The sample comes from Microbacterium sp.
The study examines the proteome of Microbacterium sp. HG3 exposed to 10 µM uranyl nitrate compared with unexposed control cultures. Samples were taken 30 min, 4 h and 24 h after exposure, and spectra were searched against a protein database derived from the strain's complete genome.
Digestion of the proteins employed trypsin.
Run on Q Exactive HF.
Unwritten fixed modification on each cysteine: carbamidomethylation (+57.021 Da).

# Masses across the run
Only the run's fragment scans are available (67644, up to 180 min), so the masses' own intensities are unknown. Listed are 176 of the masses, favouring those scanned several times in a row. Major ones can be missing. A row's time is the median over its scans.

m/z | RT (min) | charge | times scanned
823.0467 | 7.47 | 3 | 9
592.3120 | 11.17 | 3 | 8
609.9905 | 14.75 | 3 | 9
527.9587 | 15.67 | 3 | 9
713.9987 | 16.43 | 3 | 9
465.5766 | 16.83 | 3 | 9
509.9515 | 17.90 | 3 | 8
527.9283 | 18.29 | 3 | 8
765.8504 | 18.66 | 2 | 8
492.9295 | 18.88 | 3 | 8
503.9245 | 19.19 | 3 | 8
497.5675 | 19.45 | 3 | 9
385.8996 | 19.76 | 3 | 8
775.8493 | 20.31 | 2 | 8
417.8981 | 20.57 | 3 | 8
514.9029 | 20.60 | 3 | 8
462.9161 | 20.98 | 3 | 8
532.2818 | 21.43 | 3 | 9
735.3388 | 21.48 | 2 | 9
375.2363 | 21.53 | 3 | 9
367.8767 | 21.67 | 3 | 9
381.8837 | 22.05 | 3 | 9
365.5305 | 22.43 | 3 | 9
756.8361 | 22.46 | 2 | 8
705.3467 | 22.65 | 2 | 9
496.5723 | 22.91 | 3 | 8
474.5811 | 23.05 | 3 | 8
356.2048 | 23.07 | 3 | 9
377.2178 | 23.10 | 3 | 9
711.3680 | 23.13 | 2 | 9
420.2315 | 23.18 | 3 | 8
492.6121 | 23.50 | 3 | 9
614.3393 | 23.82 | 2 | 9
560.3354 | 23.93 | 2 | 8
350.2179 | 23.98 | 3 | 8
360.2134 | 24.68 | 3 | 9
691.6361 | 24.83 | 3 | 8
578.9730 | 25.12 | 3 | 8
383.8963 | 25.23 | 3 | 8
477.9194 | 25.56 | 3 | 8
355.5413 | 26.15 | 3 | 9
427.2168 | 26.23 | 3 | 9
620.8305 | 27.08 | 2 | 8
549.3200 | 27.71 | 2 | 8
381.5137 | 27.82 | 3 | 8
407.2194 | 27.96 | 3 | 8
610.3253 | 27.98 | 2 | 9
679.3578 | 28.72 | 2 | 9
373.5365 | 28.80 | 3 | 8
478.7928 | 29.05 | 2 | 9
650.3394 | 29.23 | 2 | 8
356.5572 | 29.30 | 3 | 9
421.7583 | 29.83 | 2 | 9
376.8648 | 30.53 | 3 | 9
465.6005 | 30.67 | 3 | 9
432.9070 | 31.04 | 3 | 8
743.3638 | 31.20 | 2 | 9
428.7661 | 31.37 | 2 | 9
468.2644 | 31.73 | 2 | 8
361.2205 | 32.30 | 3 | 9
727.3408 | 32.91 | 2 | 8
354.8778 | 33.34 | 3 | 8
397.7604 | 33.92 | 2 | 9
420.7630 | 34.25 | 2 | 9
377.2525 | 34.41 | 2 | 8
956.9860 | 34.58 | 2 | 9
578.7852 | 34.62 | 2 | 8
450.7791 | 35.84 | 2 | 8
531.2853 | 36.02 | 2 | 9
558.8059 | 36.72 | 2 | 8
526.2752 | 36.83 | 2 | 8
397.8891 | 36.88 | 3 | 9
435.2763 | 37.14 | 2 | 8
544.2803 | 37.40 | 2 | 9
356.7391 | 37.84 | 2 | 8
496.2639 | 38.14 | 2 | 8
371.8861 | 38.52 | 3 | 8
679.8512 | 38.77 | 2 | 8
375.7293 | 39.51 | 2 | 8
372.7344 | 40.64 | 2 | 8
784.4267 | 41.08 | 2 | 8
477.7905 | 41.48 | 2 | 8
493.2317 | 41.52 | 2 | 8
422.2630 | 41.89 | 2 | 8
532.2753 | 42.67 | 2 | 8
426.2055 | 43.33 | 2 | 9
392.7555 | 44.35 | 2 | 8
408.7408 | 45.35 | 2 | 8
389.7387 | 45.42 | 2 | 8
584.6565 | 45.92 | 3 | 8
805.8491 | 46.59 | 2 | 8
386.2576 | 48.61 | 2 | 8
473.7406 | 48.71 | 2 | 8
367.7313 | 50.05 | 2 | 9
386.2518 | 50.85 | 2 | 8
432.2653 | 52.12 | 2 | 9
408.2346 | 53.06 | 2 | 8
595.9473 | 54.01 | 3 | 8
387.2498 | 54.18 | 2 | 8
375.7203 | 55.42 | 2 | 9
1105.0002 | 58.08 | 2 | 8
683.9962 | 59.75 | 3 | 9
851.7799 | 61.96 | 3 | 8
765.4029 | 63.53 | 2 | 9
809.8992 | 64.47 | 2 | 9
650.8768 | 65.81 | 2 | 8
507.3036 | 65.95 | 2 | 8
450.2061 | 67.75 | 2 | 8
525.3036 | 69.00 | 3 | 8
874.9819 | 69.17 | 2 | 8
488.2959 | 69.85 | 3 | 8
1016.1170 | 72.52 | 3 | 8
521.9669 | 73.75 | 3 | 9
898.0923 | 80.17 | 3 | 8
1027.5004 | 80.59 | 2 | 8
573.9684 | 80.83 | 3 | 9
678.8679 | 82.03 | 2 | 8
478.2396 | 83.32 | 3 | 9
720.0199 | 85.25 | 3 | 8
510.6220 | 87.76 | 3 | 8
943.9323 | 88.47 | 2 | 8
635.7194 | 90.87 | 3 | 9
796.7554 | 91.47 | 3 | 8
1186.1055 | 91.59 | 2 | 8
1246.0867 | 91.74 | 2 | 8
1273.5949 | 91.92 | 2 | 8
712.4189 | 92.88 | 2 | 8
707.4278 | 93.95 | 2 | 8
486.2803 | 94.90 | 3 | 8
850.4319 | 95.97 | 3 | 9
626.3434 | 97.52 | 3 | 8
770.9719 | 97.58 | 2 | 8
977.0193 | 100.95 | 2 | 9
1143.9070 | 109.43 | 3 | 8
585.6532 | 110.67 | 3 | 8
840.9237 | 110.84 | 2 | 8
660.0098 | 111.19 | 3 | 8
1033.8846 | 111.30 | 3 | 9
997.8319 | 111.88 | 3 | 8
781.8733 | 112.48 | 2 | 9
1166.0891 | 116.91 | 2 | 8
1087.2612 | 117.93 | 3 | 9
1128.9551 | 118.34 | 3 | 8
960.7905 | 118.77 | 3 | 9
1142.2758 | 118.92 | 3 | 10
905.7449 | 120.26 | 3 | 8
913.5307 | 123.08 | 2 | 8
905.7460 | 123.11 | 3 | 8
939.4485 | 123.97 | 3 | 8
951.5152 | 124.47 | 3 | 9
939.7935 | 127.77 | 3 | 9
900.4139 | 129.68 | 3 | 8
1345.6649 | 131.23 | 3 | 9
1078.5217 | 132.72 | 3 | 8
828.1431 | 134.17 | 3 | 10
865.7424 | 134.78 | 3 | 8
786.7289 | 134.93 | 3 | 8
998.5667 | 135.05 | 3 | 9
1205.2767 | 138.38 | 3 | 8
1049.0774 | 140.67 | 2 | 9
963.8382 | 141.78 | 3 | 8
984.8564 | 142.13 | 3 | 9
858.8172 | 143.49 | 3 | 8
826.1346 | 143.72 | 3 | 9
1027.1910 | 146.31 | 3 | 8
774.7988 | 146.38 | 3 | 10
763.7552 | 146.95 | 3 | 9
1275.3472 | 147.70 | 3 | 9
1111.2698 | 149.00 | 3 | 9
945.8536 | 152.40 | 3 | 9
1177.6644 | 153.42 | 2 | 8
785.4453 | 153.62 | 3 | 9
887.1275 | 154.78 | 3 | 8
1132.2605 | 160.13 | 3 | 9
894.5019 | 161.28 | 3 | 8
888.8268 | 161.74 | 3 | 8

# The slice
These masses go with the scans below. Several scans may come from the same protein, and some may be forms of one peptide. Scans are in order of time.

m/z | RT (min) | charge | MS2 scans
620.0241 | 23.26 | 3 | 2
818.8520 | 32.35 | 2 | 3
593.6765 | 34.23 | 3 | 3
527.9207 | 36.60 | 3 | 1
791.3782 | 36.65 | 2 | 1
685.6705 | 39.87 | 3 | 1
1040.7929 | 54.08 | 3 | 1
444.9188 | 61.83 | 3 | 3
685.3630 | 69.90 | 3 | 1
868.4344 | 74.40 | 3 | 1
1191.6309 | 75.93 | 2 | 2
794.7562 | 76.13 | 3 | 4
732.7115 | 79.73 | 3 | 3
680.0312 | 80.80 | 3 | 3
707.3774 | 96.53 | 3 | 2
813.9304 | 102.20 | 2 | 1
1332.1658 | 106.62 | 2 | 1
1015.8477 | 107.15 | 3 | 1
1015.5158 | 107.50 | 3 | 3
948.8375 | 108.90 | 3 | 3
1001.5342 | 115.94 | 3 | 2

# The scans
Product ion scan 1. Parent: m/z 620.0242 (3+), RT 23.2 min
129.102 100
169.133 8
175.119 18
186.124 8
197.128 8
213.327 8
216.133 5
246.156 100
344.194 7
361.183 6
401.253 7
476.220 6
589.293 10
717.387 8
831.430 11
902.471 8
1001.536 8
Peptide matches:
#1 KSGKPVFLVANKIDDAR | 99%
Protein: GTPase Der (der, A0A4Y4BCM1, Microbacterium maritypicum)
Peaks accounted for: 246.16 (y2); 175.12 (y1); 831.43 (y7); 589.29 (y5); 717.39 (y6); 1001.54 (y9); 186.12 (internal-GK); 169.13 (internal-PV-CO); 197.13 (internal-PV); 902.47 (y8); 401.25 (b4); 344.19 (internal-PVF); 361.18 (y3); 216.13 (b2)

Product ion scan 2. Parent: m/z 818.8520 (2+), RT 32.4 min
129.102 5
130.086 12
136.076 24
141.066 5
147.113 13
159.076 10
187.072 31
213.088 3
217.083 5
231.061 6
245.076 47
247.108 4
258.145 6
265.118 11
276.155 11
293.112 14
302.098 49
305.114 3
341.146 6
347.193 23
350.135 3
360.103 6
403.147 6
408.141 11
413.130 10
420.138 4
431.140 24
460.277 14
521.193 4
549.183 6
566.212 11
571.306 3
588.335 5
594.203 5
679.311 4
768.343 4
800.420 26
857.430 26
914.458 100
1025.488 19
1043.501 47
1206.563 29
Peptide matches:
#1 ADDEYEGGPDQLAEK | 99%
Protein: GTPase Der (der, A0A4Y4BCM1, Microbacterium maritypicum)
Peaks accounted for: 914.46 (y9); 302.10 (b3); 1043.50 (y10); 245.08 (internal-DE); 187.07 (b2); 1206.56 (y11); 857.43 (y8); 800.42 (y7); 431.14 (b4); 136.08 (imm. Y); 347.19 (y3); 1025.49 (y10-H2O); 293.11 (internal-EY); 460.28 (y4); 147.11 (y1); 130.09 (y1-NH3); 265.12 (internal-EY-CO); 408.14 (internal-DEY); 276.16 (y2); 566.21 (a5); 159.08 (a2); 413.13 (b4-H2O); 258.15 (y2-H2O); 341.15 (internal-PDQ); 403.15 (a4); 360.10 (internal-DDE); 231.06 (internal-DD); 217.08 (internal-DE-CO); 594.20 (b5); 588.34 (y5); 129.10 (y1-H2O); 571.31 (y5-NH3); 213.09 (internal-PD); 350.14 (internal-YEG)

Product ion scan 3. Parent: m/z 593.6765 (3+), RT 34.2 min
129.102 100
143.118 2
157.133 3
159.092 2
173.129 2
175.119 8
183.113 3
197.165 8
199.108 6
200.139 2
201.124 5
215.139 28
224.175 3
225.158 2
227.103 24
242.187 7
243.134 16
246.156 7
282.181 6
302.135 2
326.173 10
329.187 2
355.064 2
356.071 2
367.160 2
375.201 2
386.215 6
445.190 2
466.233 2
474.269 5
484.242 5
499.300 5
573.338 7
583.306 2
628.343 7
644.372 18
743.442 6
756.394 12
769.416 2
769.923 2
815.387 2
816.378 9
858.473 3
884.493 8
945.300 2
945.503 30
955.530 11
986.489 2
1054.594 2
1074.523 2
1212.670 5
Peptide matches:
#1 KLPEVSAVAKQEIGGPR | 99%
Protein: GTPase Der (der, A0A4Y4BCM1, Microbacterium maritypicum)
Peaks accounted for: 756.39 (y7); 955.53 (y9); 175.12 (y1); 884.49 (y8); 628.34 (y6); 242.19 (b2); 386.22 (y4); 1212.67 (y12); 499.30 (y5); 224.18 (b2-H2O); 1054.59 (y10); 769.92 (y15++ M+1); 769.42 (y15++); 329.19 (y3); 225.16 (b2-NH3)

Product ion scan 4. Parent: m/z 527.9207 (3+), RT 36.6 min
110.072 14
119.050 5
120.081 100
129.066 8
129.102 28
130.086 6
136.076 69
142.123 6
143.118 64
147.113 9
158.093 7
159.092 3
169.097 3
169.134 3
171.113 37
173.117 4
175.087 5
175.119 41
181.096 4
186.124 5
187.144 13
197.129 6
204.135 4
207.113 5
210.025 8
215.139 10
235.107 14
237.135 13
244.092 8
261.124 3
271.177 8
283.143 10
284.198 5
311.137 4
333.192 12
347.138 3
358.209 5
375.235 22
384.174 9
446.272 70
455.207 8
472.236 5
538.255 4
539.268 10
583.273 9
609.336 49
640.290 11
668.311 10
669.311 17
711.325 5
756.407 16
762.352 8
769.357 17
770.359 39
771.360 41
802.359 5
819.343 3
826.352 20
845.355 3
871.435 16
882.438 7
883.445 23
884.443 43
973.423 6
Peptide matches:
#1 VHM[Oxidation]AQGADFYASLR | 99%
Protein: GTPase Der (der, A0A4Y4BCM1, Microbacterium maritypicum)
Peaks accounted for: 120.08 (imm. F); 446.27 (y4); 136.08 (imm. Y); 609.34 (y5); 175.12 (y1); 375.24 (y3); 826.35 (b8); 756.41 (y6); 871.44 (y7); 235.11 (internal-YA); 110.07 (imm. H); 237.14 (b2); 640.29 (b6); 283.14 (internal-FY-CO); 384.17 (b3); 583.27 (b5); 129.07 (internal-GA); 455.21 (b4); 244.09 (internal-GAD); 762.35 (b8-CH4SO); 271.18 (y2-NH3); 158.09 (y1-NH3); 973.42 (b9); 711.33 (b7); 207.11 (internal-YA-CO); 358.21 (y3-NH3); 311.14 (internal-FY); 347.14 (internal-M[Oxidation]AQ)

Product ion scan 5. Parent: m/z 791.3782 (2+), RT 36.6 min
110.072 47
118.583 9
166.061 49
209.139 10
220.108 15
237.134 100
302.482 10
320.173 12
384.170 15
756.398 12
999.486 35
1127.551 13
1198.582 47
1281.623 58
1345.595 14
Same neutral mass as scan 4, at another charge and at about the same time. Shared peaks include that scan's b2, b3 and y6.
Peptide matches:
#1 VHM[Oxidation]AQGADFYASLR | 90%
Protein: GTPase Der (der, A0A4Y4BCM1, Microbacterium maritypicum)
Peaks accounted for: 237.13 (b2); 1281.62 (y12-CH4SO); 110.07 (imm. H); 1198.58 (y11); 999.49 (y9); 384.17 (b3); 1127.55 (y10); 320.17 (b3-CH4SO); 756.40 (y6); 209.14 (a2)

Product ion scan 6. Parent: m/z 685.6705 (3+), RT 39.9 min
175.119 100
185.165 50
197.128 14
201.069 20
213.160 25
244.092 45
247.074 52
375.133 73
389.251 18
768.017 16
Peptide matches:
#1 MDQLDEHLAEQRAETLR | 85%
Protein: GTPase Der (der, A0A4Y4BCM1, Microbacterium maritypicum)
Peaks accounted for: 175.12 (y1); 375.13 (b3); 247.07 (b2); 244.09 (internal-DQ); 389.25 (y3)

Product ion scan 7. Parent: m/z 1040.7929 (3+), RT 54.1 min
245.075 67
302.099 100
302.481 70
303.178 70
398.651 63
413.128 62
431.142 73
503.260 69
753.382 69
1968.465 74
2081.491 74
Peptide matches:
#1 ADDEYEGGPDQLAEKM[Oxidation]DQLDEHLAEQR picked at isotope +2 | 55%
Protein: GTPase Der (der, A0A4Y4BCM1, Microbacterium maritypicum), if the peptide is right
Peaks accounted for: 302.10 (b3); 431.14 (b4); 303.18 (y2); 503.26 (y4); 245.08 (internal-DE); 413.13 (b4-H2O)

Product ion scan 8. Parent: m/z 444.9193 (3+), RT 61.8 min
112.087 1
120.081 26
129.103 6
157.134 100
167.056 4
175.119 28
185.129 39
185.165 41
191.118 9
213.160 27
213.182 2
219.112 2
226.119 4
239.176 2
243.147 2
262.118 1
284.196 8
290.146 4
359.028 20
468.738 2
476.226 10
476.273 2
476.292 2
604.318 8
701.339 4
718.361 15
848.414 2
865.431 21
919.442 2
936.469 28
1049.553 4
Peptide matches:
#1 ALVLAFNKWDR | 99%
Protein: GTPase Der (der, A0A4Y4BCM1, Microbacterium maritypicum)
Peaks accounted for: 157.13 (a2); 185.17 (internal-LV-CO); 185.13 (b2); 936.47 (y7); 175.12 (y1); 213.16 (internal-LV); 120.08 (imm. F); 865.43 (y6); 718.36 (y5); 476.23 (y3); 191.12 (internal-AF-CO); 604.32 (y4); 284.20 (b3); 290.15 (y2); 1049.55 (y8); 701.34 (y5-NH3); 219.11 (internal-AF); 919.44 (y7-NH3); 468.74 (y7++); 243.15 (internal-NK); 262.12 (internal-FN); 112.09 (imm. R-NH3)

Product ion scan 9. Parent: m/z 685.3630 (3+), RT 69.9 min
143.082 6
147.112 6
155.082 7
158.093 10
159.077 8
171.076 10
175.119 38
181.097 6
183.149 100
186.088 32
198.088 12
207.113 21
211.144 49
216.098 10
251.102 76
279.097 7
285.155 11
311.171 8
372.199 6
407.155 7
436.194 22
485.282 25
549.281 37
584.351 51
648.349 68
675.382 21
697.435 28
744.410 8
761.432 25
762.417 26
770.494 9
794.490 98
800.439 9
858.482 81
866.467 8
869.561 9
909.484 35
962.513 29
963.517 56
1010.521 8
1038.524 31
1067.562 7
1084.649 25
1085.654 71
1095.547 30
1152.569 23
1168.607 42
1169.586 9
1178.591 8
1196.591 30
Peptide matches:
#1 LRELYSFEGTPIVINM[Oxidation]R | 99%
Protein: GTPase Der (der, A0A4Y4BCM1, Microbacterium maritypicum)
Peaks accounted for: 794.49 (y7-CH4SO); 858.48 (y7); 648.35 (y5); 584.35 (y5-CH4SO); 175.12 (y1); 549.28 (y4); 909.48 (b7); 1038.52 (b8); 1196.59 (b10); 1095.55 (b9); 697.44 (y6-CH4SO); 762.42 (b6); 485.28 (y4-CH4SO); 761.43 (y6); 436.19 (y3); 675.38 (b5); 158.09 (y1-NH3); 1178.59 (b10-H2O); 744.41 (b6-H2O); 372.20 (y3-CH4SO)

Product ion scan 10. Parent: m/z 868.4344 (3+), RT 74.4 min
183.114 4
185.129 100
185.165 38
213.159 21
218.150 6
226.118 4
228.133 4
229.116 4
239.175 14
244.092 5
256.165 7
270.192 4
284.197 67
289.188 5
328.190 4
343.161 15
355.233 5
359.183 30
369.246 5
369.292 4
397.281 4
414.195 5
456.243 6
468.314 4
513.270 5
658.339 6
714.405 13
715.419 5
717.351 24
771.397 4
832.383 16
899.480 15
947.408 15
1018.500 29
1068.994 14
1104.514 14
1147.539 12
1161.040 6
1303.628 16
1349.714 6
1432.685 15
Peptide matches:
#1 ALVLAFNKWDRLNDDDLENADR | 90%
Protein: GTPase Der (der, A0A4Y4BCM1, Microbacterium maritypicum)
Peaks accounted for: 185.13 (b2); 284.20 (b3); 185.17 (internal-LV-CO); 359.18 (y6++); 717.35 (y6); 213.16 (internal-LV); 832.38 (y7); 343.16 (internal-LND); 947.41 (y8); 714.41 (b12++); 244.09 (internal-EN); 228.13 (internal-LN); 397.28 (b4); 229.12 (internal-DL); 270.19 (internal-RL); 468.31 (b5)

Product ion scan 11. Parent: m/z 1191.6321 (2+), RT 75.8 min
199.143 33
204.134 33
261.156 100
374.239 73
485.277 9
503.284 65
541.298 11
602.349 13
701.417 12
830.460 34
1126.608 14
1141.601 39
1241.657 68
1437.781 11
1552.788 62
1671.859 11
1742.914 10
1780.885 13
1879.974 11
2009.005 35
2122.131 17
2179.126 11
Peptide matches:
#1 VVVNDLAGTTRDPVDEVVELGGK | 99%
Protein: GTPase Der (der, A0A4Y4BCM1, Microbacterium maritypicum)
Peaks accounted for: 261.16 (y3); 374.24 (y4); 1241.66 (b12); 503.28 (y5); 1552.79 (b15); 1141.60 (y11); 2009.01 (b19); 830.46 (y8); 199.14 (b2); 204.13 (y2); 2122.13 (b20); 1126.61 (b11); 602.35 (y6); 1780.89 (b17); 701.42 (y7); 1879.97 (b18); 1671.86 (y16); 1437.78 (b14); 2179.13 (b21); 1742.91 (y17); 485.28 (y5-H2O)

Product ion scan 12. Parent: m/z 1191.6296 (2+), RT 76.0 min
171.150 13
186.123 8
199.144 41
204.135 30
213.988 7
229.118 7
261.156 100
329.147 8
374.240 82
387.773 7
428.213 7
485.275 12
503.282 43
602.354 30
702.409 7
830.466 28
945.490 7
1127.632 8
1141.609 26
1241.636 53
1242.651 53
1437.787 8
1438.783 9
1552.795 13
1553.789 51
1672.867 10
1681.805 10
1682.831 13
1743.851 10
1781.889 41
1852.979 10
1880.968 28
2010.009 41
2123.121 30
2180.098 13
The same precursor as scan 11 and at about the same time. Recurring here: that scan's b15, y2, y3, y4, y5, y6, y8 and y11.
Peptide matches:
#1 VVVNDLAGTTRDPVDEVVELGGK | 90%
Protein: GTPase Der (der, A0A4Y4BCM1, Microbacterium maritypicum)
Peaks accounted for: 261.16 (y3); 374.24 (y4); 1241.64 (b12); 503.28 (y5); 199.14 (b2); 204.14 (y2); 602.35 (y6); 830.47 (y8); 1141.61 (y11); 1552.80 (b15); 171.15 (a2); 485.28 (y5-H2O); 1438.78 (b14 M+1); 329.15 (internal-VND); 1437.79 (b14); 186.12 (y2-H2O); 945.49 (y9); 428.21 (internal-VVND); 229.12 (internal-DL)

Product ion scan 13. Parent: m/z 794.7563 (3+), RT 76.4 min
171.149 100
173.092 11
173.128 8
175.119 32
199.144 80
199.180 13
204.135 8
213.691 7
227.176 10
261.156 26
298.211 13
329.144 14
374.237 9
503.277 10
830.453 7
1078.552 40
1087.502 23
The same neutral mass as scan 12, at another charge and at about the same time. Recurring here: that scan's b2, y2, y3, y4, y5 and y8.
Peptide matches:
#1 VVVNDLAGTTRDPVDEVVELGGK | 90%
Protein: GTPase Der (der, A0A4Y4BCM1, Microbacterium maritypicum)
Peaks accounted for: 171.15 (a2); 199.14 (b2); 261.16 (y3); 329.14 (internal-VND); 298.21 (b3); 503.28 (y5); 374.24 (y4); 204.14 (y2); 830.45 (y8)

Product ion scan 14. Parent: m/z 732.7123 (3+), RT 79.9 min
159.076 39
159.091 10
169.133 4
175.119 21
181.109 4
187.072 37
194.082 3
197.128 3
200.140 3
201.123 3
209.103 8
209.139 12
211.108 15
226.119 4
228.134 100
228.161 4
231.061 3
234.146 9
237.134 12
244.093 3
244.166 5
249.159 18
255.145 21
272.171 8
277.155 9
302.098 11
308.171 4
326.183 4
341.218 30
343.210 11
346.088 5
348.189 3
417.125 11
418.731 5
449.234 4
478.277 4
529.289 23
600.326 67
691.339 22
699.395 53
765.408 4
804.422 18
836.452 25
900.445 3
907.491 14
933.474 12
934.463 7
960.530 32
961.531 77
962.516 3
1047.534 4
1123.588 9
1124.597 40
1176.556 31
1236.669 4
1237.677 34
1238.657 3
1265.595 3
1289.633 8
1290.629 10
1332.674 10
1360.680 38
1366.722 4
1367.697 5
Peptide matches:
#1 YLEREIEQDLAHVAWAPR | 99%
Protein: GTPase Der (der, A0A4Y4BCM1, Microbacterium maritypicum)
Peaks accounted for: 600.33 (y5); 699.40 (y6); 1360.68 (b11); 1176.56 (b9); 836.45 (y7); 529.29 (y4); 691.34 (b5); 175.12 (y1); 255.15 (y2-NH3); 804.42 (b6); 249.16 (a2); 907.49 (y8); 209.14 (internal-HV-CO); 933.47 (b7); 237.13 (internal-HV); 343.21 (y3); 159.09 (imm. W); 1332.67 (a11); 1290.63 (b10 M+1); 277.16 (b2); 272.17 (y2); 209.10 (internal-AH); 1289.63 (b10); 418.73 (y7++); 181.11 (internal-AH-CO); 308.17 (internal-AHV); 326.18 (y3-NH3); 244.09 (internal-QD)

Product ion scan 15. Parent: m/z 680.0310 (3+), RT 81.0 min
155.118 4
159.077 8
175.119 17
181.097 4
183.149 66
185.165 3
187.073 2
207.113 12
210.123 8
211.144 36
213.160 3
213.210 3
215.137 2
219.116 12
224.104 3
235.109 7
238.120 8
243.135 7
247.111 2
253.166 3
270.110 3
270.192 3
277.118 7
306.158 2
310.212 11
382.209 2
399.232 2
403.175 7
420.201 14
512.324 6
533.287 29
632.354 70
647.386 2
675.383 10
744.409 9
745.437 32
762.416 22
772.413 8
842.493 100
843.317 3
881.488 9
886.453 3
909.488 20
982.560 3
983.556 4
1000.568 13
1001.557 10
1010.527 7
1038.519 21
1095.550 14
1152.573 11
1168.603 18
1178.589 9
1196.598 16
Compared with scan 9, the neutral mass is about 16.00 Da lighter. Shared peaks include that scan's b5, b6, b7, b8, b9, b10 and y1. Shifted by that mass: scan 9's y3 to 420.20, y4 to 533.29, y5 to 632.35, y6 to 745.44, y7 to 842.49.
Peptide matches:
#1 LRELYSFEGTPIVINMR | 99%
Protein: GTPase Der (der, A0A4Y4BCM1, Microbacterium maritypicum)
Peaks accounted for: 842.49 (y7); 632.35 (y5); 183.15 (internal-PI-CO); 211.14 (internal-PI); 745.44 (y6); 533.29 (y4); 762.42 (b6); 1038.52 (b8); 909.49 (b7); 1168.60 (a10); 175.12 (y1); 1196.60 (b10); 1095.55 (b9); 420.20 (y3); 1000.57 (y9); 207.11 (internal-SF-CO); 310.21 (internal-PIV); 675.38 (b5); 744.41 (b6-H2O); 881.49 (a7); 1178.59 (b10-H2O); 159.08 (internal-GT); 277.12 (internal-FE); 243.14 (internal-EL); 235.11 (internal-SF); 1010.53 (a8); 403.18 (y3-NH3); 512.32 (b4); 983.56 (y9-H2O M+1); 185.17 (internal-IV-CO); 982.56 (y9-H2O); 253.17 (b2-NH3); 213.16 (internal-IV); 270.19 (b2); 382.21 (b3-NH3); 187.07 (internal-EG); 647.39 (a5); 306.16 (y2); 399.23 (b3); 215.14 (internal-EL-CO)

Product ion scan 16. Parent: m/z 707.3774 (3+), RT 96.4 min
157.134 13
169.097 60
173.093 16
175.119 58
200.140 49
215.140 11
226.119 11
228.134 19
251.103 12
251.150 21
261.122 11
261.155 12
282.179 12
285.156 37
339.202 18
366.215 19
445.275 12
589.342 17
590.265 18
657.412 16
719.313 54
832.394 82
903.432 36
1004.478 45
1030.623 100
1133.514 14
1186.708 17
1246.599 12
Peptide matches:
#1 HLDKLVPALETALENWDR | 99%
Protein: GTPase Der (der, A0A4Y4BCM1, Microbacterium maritypicum)
Peaks accounted for: 832.39 (y6); 169.10 (internal-PA); 175.12 (y1); 719.31 (y5); 1004.48 (y8); 903.43 (y7); 251.15 (b2); 590.27 (y4); 589.34 (b5-H2O); 173.09 (internal-TA); 1133.51 (y9); 1246.60 (y10); 282.18 (internal-PAL)

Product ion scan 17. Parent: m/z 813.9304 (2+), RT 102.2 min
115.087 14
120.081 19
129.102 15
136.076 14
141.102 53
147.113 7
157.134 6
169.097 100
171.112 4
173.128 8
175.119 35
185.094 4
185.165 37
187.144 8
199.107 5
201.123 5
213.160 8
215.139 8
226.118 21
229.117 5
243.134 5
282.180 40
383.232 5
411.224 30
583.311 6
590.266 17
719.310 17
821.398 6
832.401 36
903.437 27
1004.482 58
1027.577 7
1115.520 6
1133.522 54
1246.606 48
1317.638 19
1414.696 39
Compared with scan 16, this peptide measures about 493.26 Da lighter. Recurring here: that scan's y1, y4, y5, y6, y7, y8, y9 and y10.
Peptide matches:
#1 LVPALETALENWDR | 99%
Protein: GTPase Der (der, A0A4Y4BCM1, Microbacterium maritypicum)
Peaks accounted for: 169.10 (internal-PA); 1004.48 (y8); 1133.52 (y9); 141.10 (internal-PA-CO); 1246.61 (y10); 282.18 (internal-PAL); 1414.70 (y12); 185.17 (a2); 832.40 (y6); 175.12 (y1); 411.22 (internal-PALE); 903.44 (y7); 1317.64 (y11); 590.27 (y4); 719.31 (y5); 215.14 (internal-LE-CO); 213.16 (b2); 1115.52 (y9-H2O); 583.31 (internal-PALETA); 243.13 (internal-LE)

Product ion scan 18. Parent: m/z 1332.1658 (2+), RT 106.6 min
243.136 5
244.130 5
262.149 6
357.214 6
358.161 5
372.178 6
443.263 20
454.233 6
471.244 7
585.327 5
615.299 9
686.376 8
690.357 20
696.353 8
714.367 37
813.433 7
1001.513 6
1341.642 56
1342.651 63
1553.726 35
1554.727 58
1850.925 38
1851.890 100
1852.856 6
Peptide matches:
#1 VSGVLEEVPTVPDPENPVDLWESR | 90%
Peaks accounted for: 1342.65 (y11 M+1); 1554.73 (y13 M+1); 1341.64 (y11); 1850.93 (y16); 714.37 (b7); 1553.73 (y13); 690.36 (y5); 686.38 (a7); 696.35 (b7-H2O); 813.43 (b8); 471.24 (internal-VLEE); 357.21 (internal-SGVL); 262.15 (y2); 372.18 (internal-LEE); 1001.51 (y8); 585.33 (b6); 243.14 (internal-LE); 358.16 (internal-EEV); 244.13 (b3)

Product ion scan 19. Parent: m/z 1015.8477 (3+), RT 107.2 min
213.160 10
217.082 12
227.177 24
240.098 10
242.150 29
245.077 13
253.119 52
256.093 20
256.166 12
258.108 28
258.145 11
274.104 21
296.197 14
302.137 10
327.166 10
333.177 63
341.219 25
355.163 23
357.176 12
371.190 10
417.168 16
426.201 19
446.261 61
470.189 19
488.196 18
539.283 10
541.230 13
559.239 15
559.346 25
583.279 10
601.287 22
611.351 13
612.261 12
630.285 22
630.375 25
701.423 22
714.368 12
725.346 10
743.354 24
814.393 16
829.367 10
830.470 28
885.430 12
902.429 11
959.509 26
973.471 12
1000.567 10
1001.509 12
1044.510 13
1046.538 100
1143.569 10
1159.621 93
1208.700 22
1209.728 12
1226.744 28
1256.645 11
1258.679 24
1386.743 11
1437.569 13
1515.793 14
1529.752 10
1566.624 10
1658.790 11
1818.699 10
Peptide matches:
#1 ADSVDAALAASAGDKSVEQVISEEAAIIGEK picked at isotope +1 | 90%
Peaks accounted for: 1046.54 (y10); 1159.62 (y11); 333.18 (y3); 446.26 (y4); 830.47 (y8); 258.11 (internal-EQ); 959.51 (y9); 630.38 (y6); 559.35 (y5); 341.22 (internal-QVI); 227.18 (internal-II); 743.35 (b8); 1258.68 (y12); 355.16 (b4-H2O); 630.29 (b7); 701.42 (y7); 274.10 (b3); 256.09 (b3-H2O); 470.19 (b5-H2O); 488.20 (b5); 814.39 (b9); 559.24 (b6); 1515.79 (y14); 541.23 (b6-H2O); 885.43 (b10); 612.26 (b7-H2O); 256.17 (internal-AAL); 217.08 (internal-SE); 357.18 (internal-VEQ); 1001.51 (y19++); 258.15 (y2-H2O); 1386.74 (y13); 1658.79 (b18); 725.35 (b8-H2O); 371.19 (internal-DAAL); 213.16 (internal-VI); 1529.75 (b17); 240.10 (internal-EQ-H2O); 302.14 (internal-DSV)

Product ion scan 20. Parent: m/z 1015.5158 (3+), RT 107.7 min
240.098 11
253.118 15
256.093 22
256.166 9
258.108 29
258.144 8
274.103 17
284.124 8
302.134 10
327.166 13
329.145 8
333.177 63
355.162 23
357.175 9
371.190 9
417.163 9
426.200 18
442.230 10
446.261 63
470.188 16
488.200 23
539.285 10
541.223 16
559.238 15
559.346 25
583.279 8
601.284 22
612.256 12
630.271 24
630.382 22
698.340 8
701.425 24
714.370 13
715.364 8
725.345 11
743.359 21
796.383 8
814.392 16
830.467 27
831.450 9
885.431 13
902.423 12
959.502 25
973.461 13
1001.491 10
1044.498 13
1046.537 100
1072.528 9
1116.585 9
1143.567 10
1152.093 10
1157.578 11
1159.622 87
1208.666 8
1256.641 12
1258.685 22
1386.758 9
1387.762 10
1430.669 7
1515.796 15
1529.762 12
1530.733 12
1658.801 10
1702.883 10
Peptide matches:
#1 ADSVDAALAASAGDKSVEQVISEEAAIIGEK | 99%
Peaks accounted for: 1046.54 (y10); 1159.62 (y11); 446.26 (y4); 333.18 (y3); 258.11 (internal-EQ); 830.47 (y8); 959.50 (y9); 559.35 (y5); 701.43 (y7); 630.27 (b7); 355.16 (b4-H2O); 488.20 (b5); 256.09 (b3-H2O); 1258.69 (y12); 630.38 (y6); 743.36 (b8); 274.10 (b3); 470.19 (b5-H2O); 541.22 (b6-H2O); 814.39 (b9); 559.24 (b6); 1515.80 (y14); 885.43 (b10); 612.26 (b7-H2O); 1529.76 (b17); 240.10 (internal-EQ-H2O); 725.35 (b8-H2O); 1658.80 (b18); 302.13 (internal-DSV); 1387.76 (y13 M+1); 357.18 (internal-VEQ); 417.16 (internal-DSVD); 371.19 (internal-DAAL); 256.17 (internal-AAL); 1386.76 (y13); 796.38 (b9-H2O); 284.12 (internal-DSV-H2O); 715.36 (a8); 258.14 (y2-H2O); 1430.67 (b16)

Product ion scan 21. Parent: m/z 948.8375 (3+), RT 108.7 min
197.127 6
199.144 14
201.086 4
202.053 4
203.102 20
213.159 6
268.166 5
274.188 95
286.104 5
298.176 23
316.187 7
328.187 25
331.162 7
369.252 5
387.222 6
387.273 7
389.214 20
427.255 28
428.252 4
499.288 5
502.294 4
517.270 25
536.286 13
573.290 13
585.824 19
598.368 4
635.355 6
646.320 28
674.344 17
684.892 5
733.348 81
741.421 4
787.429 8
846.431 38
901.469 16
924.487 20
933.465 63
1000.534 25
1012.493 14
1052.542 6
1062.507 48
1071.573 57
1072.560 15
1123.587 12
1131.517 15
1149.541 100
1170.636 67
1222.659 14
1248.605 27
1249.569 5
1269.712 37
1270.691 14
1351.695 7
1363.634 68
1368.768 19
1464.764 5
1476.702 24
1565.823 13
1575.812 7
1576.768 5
Peptide matches:
#1 TSAALEKAEVAVVVLDVSESISEQDVR | 99%
Protein: a variant or close relative of GTPase Der (der, A0A4Y4BCM1, Microbacterium maritypicum)
Peaks accounted for: 1149.54 (y10); 274.19 (y2); 733.35 (y6); 1363.63 (y12); 1170.64 (b12); 933.47 (y8); 1071.57 (b11); 1062.51 (y9); 846.43 (y7); 1269.71 (b13); 646.32 (y5); 427.26 (internal-VVLD); 1248.61 (y11); 517.27 (y4); 1000.53 (b10); 328.19 (internal-VLD); 1476.70 (y13); 389.21 (y3); 585.82 (b12++); 1368.77 (b14); 901.47 (b9); 1131.52 (y10-H2O); 1072.56 (y20++); 199.14 (internal-VV); 536.29 (b11++); 573.29 (b6); 331.16 (b4); 635.36 (b13++); 213.16 (internal-VL); 684.89 (b14++); 369.25 (internal-VAVV); 428.25 (internal-KAEV); 201.09 (internal-AE)

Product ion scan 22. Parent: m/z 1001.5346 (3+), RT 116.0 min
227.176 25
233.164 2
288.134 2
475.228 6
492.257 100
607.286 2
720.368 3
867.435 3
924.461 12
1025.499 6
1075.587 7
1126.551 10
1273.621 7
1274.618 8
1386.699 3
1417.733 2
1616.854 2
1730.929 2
Peptide matches:
#1 ILFGTQASTRPPTFVLFTTGFLDPGYR | 90%
Protein: GTPase Der (der, A0A4Y4BCM1, Microbacterium maritypicum)
Peaks accounted for: 492.26 (y4); 227.18 (b2); 924.46 (y8); 1126.55 (y10); 1274.62 (y11 M+1); 1273.62 (y11); 1075.59 (b10); 475.23 (y4-NH3); 1025.50 (y9); 720.37 (y6); 1386.70 (y12); 867.44 (y7); 607.29 (y5)

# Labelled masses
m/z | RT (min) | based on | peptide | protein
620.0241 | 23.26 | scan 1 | KSGKPVFLVANKIDDAR | der
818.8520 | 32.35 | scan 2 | ADDEYEGGPDQLAEK | der
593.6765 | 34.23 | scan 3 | KLPEVSAVAKQEIGGPR | der
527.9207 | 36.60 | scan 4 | VHM[Oxidation]AQGADFYASLR | der
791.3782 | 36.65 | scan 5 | VHM[Oxidation]AQGADFYASLR | der
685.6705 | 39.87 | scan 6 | MDQLDEHLAEQRAETLR | der
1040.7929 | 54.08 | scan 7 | ADDEYEGGPDQLAEKM[Oxidation]DQLDEHLAEQR picked at isotope +2 (uncertain) | der, if the peptide is right
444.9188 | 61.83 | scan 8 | ALVLAFNKWDR | der
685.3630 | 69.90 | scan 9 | LRELYSFEGTPIVINM[Oxidation]R | der
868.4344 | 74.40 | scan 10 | ALVLAFNKWDRLNDDDLENADR | der
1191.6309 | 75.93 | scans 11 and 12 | VVVNDLAGTTRDPVDEVVELGGK | der
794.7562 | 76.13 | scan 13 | VVVNDLAGTTRDPVDEVVELGGK | der
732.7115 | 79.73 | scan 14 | YLEREIEQDLAHVAWAPR | der
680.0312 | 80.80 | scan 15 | LRELYSFEGTPIVINMR | der
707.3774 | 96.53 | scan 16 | HLDKLVPALETALENWDR | der
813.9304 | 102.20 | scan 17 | LVPALETALENWDR | der
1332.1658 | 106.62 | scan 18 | VSGVLEEVPTVPDPENPVDLWESR | -
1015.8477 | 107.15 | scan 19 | ADSVDAALAASAGDKSVEQVISEEAAIIGEK picked at isotope +1 | -
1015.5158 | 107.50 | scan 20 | ADSVDAALAASAGDKSVEQVISEEAAIIGEK | -
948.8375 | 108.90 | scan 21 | TSAALEKAEVAVVVLDVSESISEQDVR | a variant or close relative of der
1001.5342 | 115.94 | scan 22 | ILFGTQASTRPPTFVLFTTGFLDPGYR | der

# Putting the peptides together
- Scans 1, 2, 3, 4, 5, 6, 8, 9, 10, 11, 12, 13, 14, 15, 16, 17, 21 and 22: 14 peptides of GTPase Der (der, A0A4Y4BCM1, Microbacterium maritypicum) or of its close relatives. Scan 7 may belong here too.